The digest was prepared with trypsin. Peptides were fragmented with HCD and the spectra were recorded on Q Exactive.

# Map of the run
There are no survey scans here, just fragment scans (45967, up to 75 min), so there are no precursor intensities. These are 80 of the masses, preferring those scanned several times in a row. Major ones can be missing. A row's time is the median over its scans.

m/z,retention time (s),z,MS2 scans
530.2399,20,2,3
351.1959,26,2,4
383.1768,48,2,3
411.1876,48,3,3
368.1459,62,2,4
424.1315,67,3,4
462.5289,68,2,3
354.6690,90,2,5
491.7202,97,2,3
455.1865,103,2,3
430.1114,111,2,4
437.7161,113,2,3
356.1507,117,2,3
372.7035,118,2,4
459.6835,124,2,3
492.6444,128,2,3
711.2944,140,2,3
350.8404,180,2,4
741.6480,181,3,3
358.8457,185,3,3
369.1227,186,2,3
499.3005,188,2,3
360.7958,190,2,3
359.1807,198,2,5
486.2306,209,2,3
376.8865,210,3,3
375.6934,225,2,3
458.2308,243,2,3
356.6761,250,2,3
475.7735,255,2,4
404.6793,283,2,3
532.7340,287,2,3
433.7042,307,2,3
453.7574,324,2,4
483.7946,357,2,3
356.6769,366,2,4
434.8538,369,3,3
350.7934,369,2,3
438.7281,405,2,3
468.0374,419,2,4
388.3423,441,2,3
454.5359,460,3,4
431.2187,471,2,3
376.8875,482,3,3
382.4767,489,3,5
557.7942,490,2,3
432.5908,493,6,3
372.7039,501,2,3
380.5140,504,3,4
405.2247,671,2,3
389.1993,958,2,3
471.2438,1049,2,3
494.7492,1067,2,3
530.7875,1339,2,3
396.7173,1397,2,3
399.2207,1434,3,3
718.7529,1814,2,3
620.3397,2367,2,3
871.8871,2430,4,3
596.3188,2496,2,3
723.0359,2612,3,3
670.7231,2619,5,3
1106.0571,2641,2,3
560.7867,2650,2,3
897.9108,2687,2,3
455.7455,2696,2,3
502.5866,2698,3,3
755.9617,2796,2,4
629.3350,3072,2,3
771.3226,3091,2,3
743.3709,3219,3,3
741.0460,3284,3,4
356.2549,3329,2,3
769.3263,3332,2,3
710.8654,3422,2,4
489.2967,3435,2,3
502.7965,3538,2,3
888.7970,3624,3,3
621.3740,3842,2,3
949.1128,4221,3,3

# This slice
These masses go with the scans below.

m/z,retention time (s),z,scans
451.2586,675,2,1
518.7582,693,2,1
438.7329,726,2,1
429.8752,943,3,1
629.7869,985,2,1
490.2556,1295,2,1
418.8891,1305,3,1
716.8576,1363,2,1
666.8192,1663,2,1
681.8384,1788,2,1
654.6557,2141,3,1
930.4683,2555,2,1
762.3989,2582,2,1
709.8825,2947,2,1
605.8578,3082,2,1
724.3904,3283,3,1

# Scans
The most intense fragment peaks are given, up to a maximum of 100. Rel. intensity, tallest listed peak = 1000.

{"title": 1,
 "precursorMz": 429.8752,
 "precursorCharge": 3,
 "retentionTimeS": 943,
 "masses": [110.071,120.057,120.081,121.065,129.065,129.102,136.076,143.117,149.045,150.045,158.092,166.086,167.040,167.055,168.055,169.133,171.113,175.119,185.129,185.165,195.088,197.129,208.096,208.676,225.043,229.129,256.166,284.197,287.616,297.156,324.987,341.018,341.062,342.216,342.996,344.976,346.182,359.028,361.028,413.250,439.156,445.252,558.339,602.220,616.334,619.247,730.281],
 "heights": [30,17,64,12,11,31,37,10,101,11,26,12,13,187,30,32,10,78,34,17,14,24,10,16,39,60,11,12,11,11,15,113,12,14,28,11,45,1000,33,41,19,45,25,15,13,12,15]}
Peak labels:
110.071: imm(H)
136.076: imm(Y)
158.092: y1-NH3
175.119: y1
195.088: b2
346.182: y3
439.156: b4
445.252: y4
558.339: y5
602.220: b5
730.281: b6
Top candidate: GHEDYQLVGNR (confidence 0.90)

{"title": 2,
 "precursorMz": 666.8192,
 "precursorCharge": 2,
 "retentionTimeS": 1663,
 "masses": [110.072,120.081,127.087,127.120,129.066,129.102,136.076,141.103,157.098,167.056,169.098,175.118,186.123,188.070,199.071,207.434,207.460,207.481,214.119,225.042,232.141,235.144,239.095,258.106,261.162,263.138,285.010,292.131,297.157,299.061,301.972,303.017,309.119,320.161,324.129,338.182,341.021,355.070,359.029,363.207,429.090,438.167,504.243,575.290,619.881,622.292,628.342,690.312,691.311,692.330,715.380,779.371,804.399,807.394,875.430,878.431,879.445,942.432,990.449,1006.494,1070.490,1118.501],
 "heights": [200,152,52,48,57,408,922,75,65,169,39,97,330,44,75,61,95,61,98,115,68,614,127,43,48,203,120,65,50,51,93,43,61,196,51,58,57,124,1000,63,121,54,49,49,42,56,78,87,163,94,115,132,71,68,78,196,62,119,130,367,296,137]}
Peak labels:
136.076: imm(Y)
175.118: y1
232.141: y2
235.144: a2
263.138: b2
292.131: int GAY
320.161: b3
628.342: y6-CH4SO
692.330: y6
779.371: y7
807.394: b8-H2O
878.431: y8-CH4SO
942.432: y8
1006.494: y10-CH4SO
1070.490: y10
Top candidate: YVGAYSALM(ox)EGR (confidence 0.99)

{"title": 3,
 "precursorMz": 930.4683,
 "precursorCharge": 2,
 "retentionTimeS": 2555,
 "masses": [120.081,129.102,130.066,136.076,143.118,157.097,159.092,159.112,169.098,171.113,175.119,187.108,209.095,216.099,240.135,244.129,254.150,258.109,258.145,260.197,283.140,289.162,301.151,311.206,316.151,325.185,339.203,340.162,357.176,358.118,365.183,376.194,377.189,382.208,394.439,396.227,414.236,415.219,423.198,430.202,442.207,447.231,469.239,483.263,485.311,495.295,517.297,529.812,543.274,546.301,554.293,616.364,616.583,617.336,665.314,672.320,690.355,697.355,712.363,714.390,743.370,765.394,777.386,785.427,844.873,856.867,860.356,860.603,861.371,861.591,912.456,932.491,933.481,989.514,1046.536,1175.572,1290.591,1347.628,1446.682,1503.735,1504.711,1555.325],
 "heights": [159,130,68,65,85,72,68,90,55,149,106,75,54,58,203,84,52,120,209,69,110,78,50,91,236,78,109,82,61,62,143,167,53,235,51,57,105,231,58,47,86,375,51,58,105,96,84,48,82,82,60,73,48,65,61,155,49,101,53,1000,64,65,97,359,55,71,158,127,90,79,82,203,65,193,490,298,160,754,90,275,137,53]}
Peak labels:
120.081: imm(F)
129.102: int VG-CO
143.118: a2
157.097: int VG
159.112: int SV-CO
169.098: int AP
171.113: b2
175.119: y1
187.108: int SV
240.135: b3-H2O
244.129: int SVG
258.145: b3
289.162: y2
339.203: b4-H2O
376.194: y3
396.227: b5-H2O
414.236: b5
430.202: y4-NH3
447.231: y4
495.295: b6-H2O
546.301: y5
617.336: y6
665.314: y14-H2O^2
697.355: y7-NH3
714.390: y7
785.427: y8
932.491: y9
989.514: y10
1046.536: y11
1175.572: y12
1347.628: y14
Top candidate: GLSVGVGDEGGFAPAVASNR (confidence 0.99)

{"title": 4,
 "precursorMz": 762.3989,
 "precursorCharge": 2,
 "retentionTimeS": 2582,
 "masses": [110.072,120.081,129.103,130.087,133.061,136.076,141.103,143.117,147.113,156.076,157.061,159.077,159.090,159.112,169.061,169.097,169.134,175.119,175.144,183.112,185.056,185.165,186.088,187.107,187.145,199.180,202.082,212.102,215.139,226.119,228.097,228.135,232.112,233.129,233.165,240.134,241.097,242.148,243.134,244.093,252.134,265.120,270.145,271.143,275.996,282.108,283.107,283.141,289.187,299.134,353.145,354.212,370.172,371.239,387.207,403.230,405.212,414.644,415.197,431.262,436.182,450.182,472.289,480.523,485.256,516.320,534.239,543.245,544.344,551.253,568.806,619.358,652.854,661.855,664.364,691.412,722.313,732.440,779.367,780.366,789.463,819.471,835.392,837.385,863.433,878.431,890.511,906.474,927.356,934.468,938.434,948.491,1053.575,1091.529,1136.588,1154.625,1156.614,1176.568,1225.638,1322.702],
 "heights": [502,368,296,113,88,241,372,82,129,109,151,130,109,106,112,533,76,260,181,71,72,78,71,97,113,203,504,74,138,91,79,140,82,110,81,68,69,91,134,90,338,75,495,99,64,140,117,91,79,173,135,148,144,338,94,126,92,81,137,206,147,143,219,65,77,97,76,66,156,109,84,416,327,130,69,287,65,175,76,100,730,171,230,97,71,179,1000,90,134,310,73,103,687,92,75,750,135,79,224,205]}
Peak labels:
120.081: imm(F)
136.076: imm(Y)
141.103: int PA-CO
159.077: int TG
169.097: int PA
175.119: y1
185.056: b2-NH3
202.082: b2
212.102: int NP
252.134: int PAT-H2O
265.120: int TY
270.145: int PAT
271.143: a3
282.108: b3-NH3
283.141: int NPA
299.134: b3
353.145: b4-NH3
354.212: y3-NH3
370.172: b4
371.239: y3
472.289: y4
568.806: y10-H2O^2
619.358: y5
652.854: y12-H2O^2
661.855: y12^2
732.440: y6
789.463: y7
890.511: y8
1053.575: y9
1154.625: y10
1225.638: y11
1322.702: y12
Top candidate: SNPATYTGIFTPVR (confidence 0.99)

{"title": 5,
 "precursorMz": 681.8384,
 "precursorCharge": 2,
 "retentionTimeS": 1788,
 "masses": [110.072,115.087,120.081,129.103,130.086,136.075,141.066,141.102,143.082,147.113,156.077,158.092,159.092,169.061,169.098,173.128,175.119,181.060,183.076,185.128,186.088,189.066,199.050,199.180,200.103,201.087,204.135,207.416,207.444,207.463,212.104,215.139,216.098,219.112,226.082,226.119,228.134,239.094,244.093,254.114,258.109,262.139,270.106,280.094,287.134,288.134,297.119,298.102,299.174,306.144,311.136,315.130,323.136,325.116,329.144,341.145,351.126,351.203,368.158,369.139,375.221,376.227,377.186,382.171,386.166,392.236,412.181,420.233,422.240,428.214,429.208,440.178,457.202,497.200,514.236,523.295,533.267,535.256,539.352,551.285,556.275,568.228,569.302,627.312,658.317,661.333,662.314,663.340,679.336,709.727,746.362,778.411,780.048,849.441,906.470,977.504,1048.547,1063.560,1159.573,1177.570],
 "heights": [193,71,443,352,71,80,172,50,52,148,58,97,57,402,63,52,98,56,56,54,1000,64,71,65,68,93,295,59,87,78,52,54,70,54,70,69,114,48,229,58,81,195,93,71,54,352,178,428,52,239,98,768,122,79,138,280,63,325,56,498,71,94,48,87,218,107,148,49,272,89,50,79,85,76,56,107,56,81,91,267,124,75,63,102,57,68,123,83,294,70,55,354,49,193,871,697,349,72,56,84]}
Peak labels:
115.087: int AA-CO
120.081: imm(F)
129.103: y1-H2O
130.086: y1-NH3
143.082: int AA
147.113: y1
158.092: a2
169.061: b2-NH3
183.076: int EA-H2O
186.088: b2
200.103: int AAG
201.087: int EA
204.135: y2
216.098: int NE-CO
219.112: int AF
226.082: int NE-H2O
228.134: int VQ
244.093: int NE
258.109: int QE
287.134: a3
297.119: b3-H2O
298.102: b3-NH3
311.136: int QEA-H2O
315.130: b3
329.144: int QEA
351.203: y3
368.158: b4-H2O
369.139: b4-NH3
386.166: b4
422.240: y4
428.214: int AVQE
429.208: a5
440.178: b5-NH3
457.202: b5
497.200: b6-NH3
533.267: y5-H2O
551.285: y5
568.228: b7-NH3
661.333: y6-H2O
662.314: y6-NH3
679.336: y6
778.411: y7
849.441: y8
906.470: y9
977.504: y10
1048.547: y11
1159.573: y12-H2O
1177.570: y12
Top candidate: ANEAAGAVQEAFGK (confidence 0.99)

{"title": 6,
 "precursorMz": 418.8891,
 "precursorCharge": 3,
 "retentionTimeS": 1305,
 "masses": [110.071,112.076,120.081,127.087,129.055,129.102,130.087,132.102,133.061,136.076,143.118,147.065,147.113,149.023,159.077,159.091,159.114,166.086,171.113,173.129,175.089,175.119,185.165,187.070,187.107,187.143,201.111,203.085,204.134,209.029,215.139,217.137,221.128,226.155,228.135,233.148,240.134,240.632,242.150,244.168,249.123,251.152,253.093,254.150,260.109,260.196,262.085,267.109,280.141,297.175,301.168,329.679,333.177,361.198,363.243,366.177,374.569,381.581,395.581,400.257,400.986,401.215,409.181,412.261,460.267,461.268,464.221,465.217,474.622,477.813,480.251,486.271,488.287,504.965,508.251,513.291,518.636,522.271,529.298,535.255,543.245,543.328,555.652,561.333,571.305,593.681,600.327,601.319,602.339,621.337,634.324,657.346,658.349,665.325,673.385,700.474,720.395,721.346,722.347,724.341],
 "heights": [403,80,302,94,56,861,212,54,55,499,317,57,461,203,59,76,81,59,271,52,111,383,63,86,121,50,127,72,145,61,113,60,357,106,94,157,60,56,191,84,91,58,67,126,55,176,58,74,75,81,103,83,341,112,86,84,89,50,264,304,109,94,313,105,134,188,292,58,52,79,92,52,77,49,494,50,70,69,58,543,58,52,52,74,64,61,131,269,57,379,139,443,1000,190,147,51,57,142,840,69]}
Peak labels:
110.071: imm(H)
129.102: y1-H2O
130.087: y1-NH3
147.113: y1
260.109: int AMG
280.141: b3
333.177: y3
366.177: int HEV
409.181: b4
464.221: y4
508.251: b5
535.255: y5
621.337: b6
634.324: y6
Top candidate: AAHEVLVAMGEK (confidence 0.99)

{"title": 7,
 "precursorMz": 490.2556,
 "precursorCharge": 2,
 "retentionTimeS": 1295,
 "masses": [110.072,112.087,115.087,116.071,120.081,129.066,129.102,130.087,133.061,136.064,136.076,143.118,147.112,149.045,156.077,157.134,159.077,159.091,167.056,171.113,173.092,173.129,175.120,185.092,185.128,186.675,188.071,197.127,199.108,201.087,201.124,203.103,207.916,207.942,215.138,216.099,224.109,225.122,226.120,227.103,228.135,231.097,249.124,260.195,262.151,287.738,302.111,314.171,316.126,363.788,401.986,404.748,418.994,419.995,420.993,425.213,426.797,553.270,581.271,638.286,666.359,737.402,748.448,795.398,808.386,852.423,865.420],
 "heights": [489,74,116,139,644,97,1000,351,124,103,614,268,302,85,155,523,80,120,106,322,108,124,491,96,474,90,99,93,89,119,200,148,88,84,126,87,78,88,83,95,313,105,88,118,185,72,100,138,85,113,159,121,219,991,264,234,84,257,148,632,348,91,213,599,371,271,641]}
Peak labels:
112.087: imm(R-NH3)
136.076: imm(Y)
143.118: a2
171.113: b2
175.120: y1
228.135: b3
581.271: y4
638.286: y5
808.386: y7
865.420: y8
Top candidate: LGGLGNYER via the M+1 peak (confidence 0.99)

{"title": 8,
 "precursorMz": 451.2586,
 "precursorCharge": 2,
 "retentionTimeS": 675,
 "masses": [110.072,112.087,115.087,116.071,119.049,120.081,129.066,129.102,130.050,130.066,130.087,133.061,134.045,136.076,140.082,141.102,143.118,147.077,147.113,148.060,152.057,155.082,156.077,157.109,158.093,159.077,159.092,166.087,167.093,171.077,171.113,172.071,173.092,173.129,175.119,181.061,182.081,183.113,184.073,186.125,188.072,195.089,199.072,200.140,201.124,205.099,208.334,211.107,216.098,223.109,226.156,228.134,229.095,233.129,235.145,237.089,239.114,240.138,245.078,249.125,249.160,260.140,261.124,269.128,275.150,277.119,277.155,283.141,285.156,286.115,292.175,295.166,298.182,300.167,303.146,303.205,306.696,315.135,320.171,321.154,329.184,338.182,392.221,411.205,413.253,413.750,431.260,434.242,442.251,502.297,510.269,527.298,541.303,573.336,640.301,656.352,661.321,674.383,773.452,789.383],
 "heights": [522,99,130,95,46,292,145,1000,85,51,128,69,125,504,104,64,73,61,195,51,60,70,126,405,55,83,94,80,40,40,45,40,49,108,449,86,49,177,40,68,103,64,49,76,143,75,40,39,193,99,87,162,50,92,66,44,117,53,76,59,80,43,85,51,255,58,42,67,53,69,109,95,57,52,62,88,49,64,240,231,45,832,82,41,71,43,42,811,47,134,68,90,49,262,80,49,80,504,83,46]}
Peak labels:
129.066: b2
129.102: y1-H2O
130.087: y1-NH3
147.113: y1
200.140: a3
228.134: b3
303.205: y3
329.184: b4
413.253: y4-H2O
431.260: y4
442.251: precursor-H2O^2
502.297: y5
573.336: y6
674.383: y7
773.452: y8
Top candidate: GAVTAAQGVK (confidence 0.99)

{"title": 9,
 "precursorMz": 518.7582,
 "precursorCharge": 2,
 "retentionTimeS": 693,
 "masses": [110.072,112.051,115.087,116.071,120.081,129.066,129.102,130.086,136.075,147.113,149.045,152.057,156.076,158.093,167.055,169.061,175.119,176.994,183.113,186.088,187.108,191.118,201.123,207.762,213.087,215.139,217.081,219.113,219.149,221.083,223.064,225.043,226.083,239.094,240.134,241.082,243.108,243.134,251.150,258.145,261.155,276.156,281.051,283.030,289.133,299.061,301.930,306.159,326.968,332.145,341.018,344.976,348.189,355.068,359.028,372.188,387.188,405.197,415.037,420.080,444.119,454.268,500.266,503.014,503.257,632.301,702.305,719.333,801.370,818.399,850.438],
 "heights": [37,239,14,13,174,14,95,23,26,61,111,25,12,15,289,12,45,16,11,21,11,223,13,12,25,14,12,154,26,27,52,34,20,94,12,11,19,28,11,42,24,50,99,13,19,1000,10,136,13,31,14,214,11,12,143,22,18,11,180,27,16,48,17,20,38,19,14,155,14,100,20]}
Peak labels:
120.081: imm(F)
129.102: y1-H2O
130.086: y1-NH3
147.113: y1
191.118: a2
219.113: b2
261.155: y2
372.188: y3-NH3
503.257: y4
632.301: y5
702.305: y6-NH3
719.333: y6
801.370: y7-NH3
818.399: y7
Top candidate: AFVSENQNK (confidence 0.99)

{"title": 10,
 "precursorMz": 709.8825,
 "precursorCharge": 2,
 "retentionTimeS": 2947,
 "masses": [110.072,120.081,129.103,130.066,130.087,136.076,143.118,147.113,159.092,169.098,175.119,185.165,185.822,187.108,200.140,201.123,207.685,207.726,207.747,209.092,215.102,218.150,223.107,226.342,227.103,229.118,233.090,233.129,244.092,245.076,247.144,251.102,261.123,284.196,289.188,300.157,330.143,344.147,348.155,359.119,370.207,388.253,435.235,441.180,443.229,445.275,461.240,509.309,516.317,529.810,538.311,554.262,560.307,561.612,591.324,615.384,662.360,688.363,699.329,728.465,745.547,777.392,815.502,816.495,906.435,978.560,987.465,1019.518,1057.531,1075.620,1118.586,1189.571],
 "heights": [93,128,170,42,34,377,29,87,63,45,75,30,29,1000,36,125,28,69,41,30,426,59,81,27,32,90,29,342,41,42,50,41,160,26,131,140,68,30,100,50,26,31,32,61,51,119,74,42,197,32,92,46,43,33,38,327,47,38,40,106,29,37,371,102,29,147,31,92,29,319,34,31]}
Peak labels:
129.103: y1-H2O
130.087: y1-NH3
136.076: imm(Y)
147.113: y1
187.108: a2
200.140: y2-H2O
201.123: y2-NH3
209.092: int EP-H2O
215.102: b2
218.150: y2
223.107: int YS-CO
227.103: int EP
229.118: int VE
233.090: int YS-H2O
233.129: int PY-CO
251.102: int YS
261.123: int PY
284.196: int IVA
289.188: y3
330.143: int PYS-H2O
344.147: b3
348.155: int PYS
388.253: y4
445.275: y5
461.240: int PYSI
516.317: y6
538.311: y11^2
560.307: int PYSIV
615.384: y7
728.465: y8
815.502: y9
978.560: y10
1075.620: y11
Top candidate: DVEPYSIVAGVAAK (confidence 0.99)

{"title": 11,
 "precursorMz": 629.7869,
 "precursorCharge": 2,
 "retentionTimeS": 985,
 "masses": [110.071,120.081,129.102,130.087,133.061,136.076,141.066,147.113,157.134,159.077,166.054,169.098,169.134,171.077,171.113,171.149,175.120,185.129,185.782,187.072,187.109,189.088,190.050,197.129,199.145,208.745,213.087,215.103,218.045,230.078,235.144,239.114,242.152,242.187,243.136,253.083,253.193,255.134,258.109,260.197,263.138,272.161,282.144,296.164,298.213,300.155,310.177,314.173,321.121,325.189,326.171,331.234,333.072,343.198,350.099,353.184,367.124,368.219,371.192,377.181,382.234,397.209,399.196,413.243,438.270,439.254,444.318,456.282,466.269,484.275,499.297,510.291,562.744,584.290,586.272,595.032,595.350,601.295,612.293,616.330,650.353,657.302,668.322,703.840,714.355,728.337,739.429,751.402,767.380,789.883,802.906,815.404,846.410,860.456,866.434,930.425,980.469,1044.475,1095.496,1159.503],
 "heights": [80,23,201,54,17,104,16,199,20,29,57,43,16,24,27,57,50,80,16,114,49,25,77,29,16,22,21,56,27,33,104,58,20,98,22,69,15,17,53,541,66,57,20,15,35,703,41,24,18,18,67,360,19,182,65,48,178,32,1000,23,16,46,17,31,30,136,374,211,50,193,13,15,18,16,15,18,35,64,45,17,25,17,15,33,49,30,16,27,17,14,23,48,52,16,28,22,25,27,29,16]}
Peak labels:
129.102: y1-H2O
130.087: y1-NH3
136.076: imm(Y)
147.113: y1
187.109: a2
215.103: b2
310.177: y2
397.209: y3
399.196: y7-H2O^2
510.291: y4
650.353: y6-CH4SO
714.355: y6
751.402: y7-CH4SO
815.404: y7
866.434: y8-CH4SO
930.425: y8
980.469: y9-CH4SO
1044.475: y9
1095.496: y10-CH4SO
1159.503: y10
Top candidate: VDNDTGM(ox)ISYK (confidence 0.90)

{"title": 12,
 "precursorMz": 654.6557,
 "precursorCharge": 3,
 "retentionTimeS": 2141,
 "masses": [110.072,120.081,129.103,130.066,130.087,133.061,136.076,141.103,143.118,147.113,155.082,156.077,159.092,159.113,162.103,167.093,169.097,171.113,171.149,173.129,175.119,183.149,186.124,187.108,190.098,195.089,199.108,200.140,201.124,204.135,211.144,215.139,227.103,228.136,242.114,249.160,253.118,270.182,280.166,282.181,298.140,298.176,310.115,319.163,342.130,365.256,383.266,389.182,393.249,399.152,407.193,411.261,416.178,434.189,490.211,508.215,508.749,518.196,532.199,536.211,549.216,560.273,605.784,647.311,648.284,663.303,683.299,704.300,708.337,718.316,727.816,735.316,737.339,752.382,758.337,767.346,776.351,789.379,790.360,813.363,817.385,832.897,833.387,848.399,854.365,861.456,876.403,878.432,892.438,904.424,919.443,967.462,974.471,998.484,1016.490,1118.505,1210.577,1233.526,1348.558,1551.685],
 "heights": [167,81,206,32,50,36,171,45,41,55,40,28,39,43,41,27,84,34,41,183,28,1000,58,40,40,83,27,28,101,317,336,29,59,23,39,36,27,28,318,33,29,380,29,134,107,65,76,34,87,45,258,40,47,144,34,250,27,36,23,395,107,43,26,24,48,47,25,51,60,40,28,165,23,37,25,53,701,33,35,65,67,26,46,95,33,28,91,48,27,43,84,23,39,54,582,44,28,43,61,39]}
Peak labels:
110.072: imm(H)
129.103: y1-H2O
130.087: y1-NH3
141.103: int PA-CO
147.113: y1
167.093: int GH-CO
169.097: int PA
173.129: int IS-CO
183.149: a2
186.124: y2-H2O
187.108: y2-NH3
195.089: int GH
199.108: int PE-CO
201.124: int IS
204.135: y2
211.144: b2
227.103: int PE
270.182: a3
280.166: b3-H2O
282.181: int PAL
298.176: b3
310.115: int DGH
319.163: y3
342.130: int PED
383.266: a4
393.249: b4-H2O
399.152: int PEDG
411.261: b4
416.178: y4-H2O
434.189: y4
508.749: y10^2
536.211: int PEDGH
549.216: y5
605.784: y12^2
648.284: y6
663.303: y13^2
735.316: y7
752.382: b7
767.346: y15-H2O^2
776.351: y15^2
832.897: y16^2
848.399: y8
876.403: y17^2
919.443: y9
998.484: y10-H2O
1016.490: y10
1210.577: y12
1551.685: y15
Top candidate: PISIPEDGHPALSVDDDGK (confidence 0.99)

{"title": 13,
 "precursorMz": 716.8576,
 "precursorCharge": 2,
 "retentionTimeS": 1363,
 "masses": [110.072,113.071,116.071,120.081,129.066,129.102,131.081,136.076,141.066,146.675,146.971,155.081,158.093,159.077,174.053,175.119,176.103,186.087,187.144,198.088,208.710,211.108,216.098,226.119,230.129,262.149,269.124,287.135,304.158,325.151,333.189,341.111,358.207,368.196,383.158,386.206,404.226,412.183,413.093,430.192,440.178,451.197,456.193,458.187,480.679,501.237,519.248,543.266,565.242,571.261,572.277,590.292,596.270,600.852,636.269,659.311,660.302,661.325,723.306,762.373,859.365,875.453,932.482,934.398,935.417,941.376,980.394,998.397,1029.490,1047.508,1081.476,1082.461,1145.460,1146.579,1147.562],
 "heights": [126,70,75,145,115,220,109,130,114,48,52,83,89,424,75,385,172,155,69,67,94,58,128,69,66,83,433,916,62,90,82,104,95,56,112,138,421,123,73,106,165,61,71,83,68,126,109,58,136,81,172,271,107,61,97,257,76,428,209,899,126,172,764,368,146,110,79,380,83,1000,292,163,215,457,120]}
Peak labels:
131.081: a2
141.066: b2-H2O
158.093: y1-NH3
159.077: b2
175.119: y1
198.088: int SQ-H2O
216.098: int SQ
262.149: y2
269.124: b3-H2O
287.135: b3
333.189: y3
358.207: a4
368.196: b4-H2O
386.206: b4
404.226: y4
430.192: int SQVD
501.237: b5
519.248: y5
572.277: y6-H2O
590.292: y6
661.325: y7
762.373: y8
875.453: y9
932.482: y10
1029.490: b11
1047.508: y11
1146.579: y12
Top candidate: ASQVDGLTAADAASR (confidence 0.99)

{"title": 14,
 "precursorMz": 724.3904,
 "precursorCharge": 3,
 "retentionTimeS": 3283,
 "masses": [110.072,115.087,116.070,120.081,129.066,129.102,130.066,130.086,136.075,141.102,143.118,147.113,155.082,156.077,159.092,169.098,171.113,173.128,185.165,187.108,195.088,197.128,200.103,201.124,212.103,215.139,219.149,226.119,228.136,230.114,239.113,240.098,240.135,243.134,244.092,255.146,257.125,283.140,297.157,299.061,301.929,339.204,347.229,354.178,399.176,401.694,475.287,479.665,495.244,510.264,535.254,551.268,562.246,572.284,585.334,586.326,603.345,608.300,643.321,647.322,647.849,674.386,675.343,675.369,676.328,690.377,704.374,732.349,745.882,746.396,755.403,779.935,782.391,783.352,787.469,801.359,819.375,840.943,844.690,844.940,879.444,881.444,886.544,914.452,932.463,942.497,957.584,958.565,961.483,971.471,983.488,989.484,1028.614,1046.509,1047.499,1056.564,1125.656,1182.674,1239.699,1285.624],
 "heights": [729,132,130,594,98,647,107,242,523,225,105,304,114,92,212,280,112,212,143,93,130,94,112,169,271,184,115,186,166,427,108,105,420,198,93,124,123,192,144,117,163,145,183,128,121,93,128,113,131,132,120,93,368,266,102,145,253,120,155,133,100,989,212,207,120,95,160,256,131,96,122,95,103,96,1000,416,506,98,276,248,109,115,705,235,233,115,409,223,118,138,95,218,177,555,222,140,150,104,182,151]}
Peak labels:
110.072: imm(H)
120.081: imm(F)
129.102: y1-H2O
130.086: y1-NH3
136.075: imm(Y)
141.102: int PA-CO
143.118: int LG-CO
147.113: y1
155.082: int GP
169.098: int PA
171.113: int LG
173.128: int SI-CO
195.088: b2
200.103: int AQ
201.124: int SI
212.103: int GGP
226.119: int GPA
228.136: int IGG
240.135: int PAA
257.125: int QQ
283.140: int GGPA
297.157: int GPAA
339.204: int PAAV
347.229: y3
399.176: b4
475.287: y4
495.244: b10^2
562.246: b5
572.284: b12^2
585.334: y5-H2O
586.326: y5-NH3
603.345: y5
643.321: b14^2
674.386: y6
732.349: b7
787.469: y7
801.359: b8-H2O
819.375: b8
886.544: y8
914.452: b9-H2O
932.463: b9
957.584: y9
961.483: a10
971.471: b10-H2O
989.484: b10
1028.614: y10
1046.509: b11
1125.656: y11
1182.674: y12
1239.699: y13
1285.624: b14
Top candidate: HGGFYLGSIGGPAAVLAQQSIK (confidence 0.99)

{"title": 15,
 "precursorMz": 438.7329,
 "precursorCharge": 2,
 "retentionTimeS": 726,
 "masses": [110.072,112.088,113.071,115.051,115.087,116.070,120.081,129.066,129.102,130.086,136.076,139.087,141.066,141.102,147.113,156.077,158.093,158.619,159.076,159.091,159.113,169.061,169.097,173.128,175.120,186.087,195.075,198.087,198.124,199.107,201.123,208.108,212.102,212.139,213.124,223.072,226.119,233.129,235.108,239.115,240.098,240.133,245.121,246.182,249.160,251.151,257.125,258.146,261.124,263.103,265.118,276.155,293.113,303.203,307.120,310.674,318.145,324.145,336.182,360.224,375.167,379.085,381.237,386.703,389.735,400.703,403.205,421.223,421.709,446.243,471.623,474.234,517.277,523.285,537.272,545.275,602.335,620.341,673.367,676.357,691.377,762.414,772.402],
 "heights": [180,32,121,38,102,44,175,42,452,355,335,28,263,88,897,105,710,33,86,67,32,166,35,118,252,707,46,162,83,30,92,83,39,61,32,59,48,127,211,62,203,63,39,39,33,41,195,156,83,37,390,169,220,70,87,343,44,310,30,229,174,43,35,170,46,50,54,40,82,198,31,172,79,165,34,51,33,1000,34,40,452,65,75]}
Peak labels:
115.051: int GG
129.102: y1-H2O
130.086: y1-NH3
136.076: imm(Y)
141.102: int AP-CO
147.113: y1
158.093: a2
169.061: b2-NH3
169.097: int AP
186.087: b2
233.129: int PY-CO
239.115: b3-H2O
240.098: b3-NH3
240.133: int AAP
246.182: y2
257.125: b3
261.124: int PY
303.203: y3
310.674: y6^2
318.145: int PYG
360.224: y4
375.167: int PYGG
474.234: int PYGGV
523.285: y5
620.341: y6
691.377: y7
762.414: y8
Top candidate: NAAPYGGVK (confidence 0.99)

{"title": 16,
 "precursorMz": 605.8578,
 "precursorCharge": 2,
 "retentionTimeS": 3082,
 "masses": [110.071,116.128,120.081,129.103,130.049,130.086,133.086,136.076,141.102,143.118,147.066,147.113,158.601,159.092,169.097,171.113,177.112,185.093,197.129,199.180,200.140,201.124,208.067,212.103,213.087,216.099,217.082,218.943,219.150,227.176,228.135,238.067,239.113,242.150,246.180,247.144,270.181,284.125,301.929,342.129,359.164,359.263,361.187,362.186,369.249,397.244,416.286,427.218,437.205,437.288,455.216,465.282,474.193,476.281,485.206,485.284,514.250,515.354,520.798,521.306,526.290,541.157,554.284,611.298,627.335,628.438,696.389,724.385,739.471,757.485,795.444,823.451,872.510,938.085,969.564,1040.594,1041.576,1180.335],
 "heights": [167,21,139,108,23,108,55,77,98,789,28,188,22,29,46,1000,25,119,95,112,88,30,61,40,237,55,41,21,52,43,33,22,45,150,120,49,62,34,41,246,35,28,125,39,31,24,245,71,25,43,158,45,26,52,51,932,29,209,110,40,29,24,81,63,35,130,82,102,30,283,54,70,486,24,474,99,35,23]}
Peak labels:
129.103: y1-H2O
130.086: y1-NH3
141.102: int AP-CO
143.118: a2
147.113: y1
169.097: int AP
171.113: b2
185.093: int PD-CO
213.087: int PD
242.150: b3
246.180: y2
270.181: int IVG
284.125: int APD
342.129: int PDE
359.263: y3
369.249: int VGLV
416.286: y4
455.216: int PDEI
476.281: y9-H2O^2
485.284: y9^2
515.354: y5
520.798: y10^2
554.284: int PDEIV
611.298: int PDEIVG
628.438: y6
739.471: y7-H2O
757.485: y7
872.510: y8
969.564: y9
1040.594: y10
Top candidate: GLAPDEIVGLVK (confidence 0.99)

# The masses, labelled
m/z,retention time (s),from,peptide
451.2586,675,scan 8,GAVTAAQGVK
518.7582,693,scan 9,AFVSENQNK
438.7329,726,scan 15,NAAPYGGVK
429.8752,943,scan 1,GHEDYQLVGNR
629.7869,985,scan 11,VDNDTGM(ox)ISYK
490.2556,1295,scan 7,LGGLGNYER via the M+1 peak
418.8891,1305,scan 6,AAHEVLVAMGEK
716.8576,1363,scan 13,ASQVDGLTAADAASR
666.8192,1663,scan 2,YVGAYSALM(ox)EGR
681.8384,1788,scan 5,ANEAAGAVQEAFGK
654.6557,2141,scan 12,PISIPEDGHPALSVDDDGK
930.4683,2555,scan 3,GLSVGVGDEGGFAPAVASNR
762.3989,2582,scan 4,SNPATYTGIFTPVR
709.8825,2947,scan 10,DVEPYSIVAGVAAK
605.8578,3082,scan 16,GLAPDEIVGLVK
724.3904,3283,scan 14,HGGFYLGSIGGPAAVLAQQSIK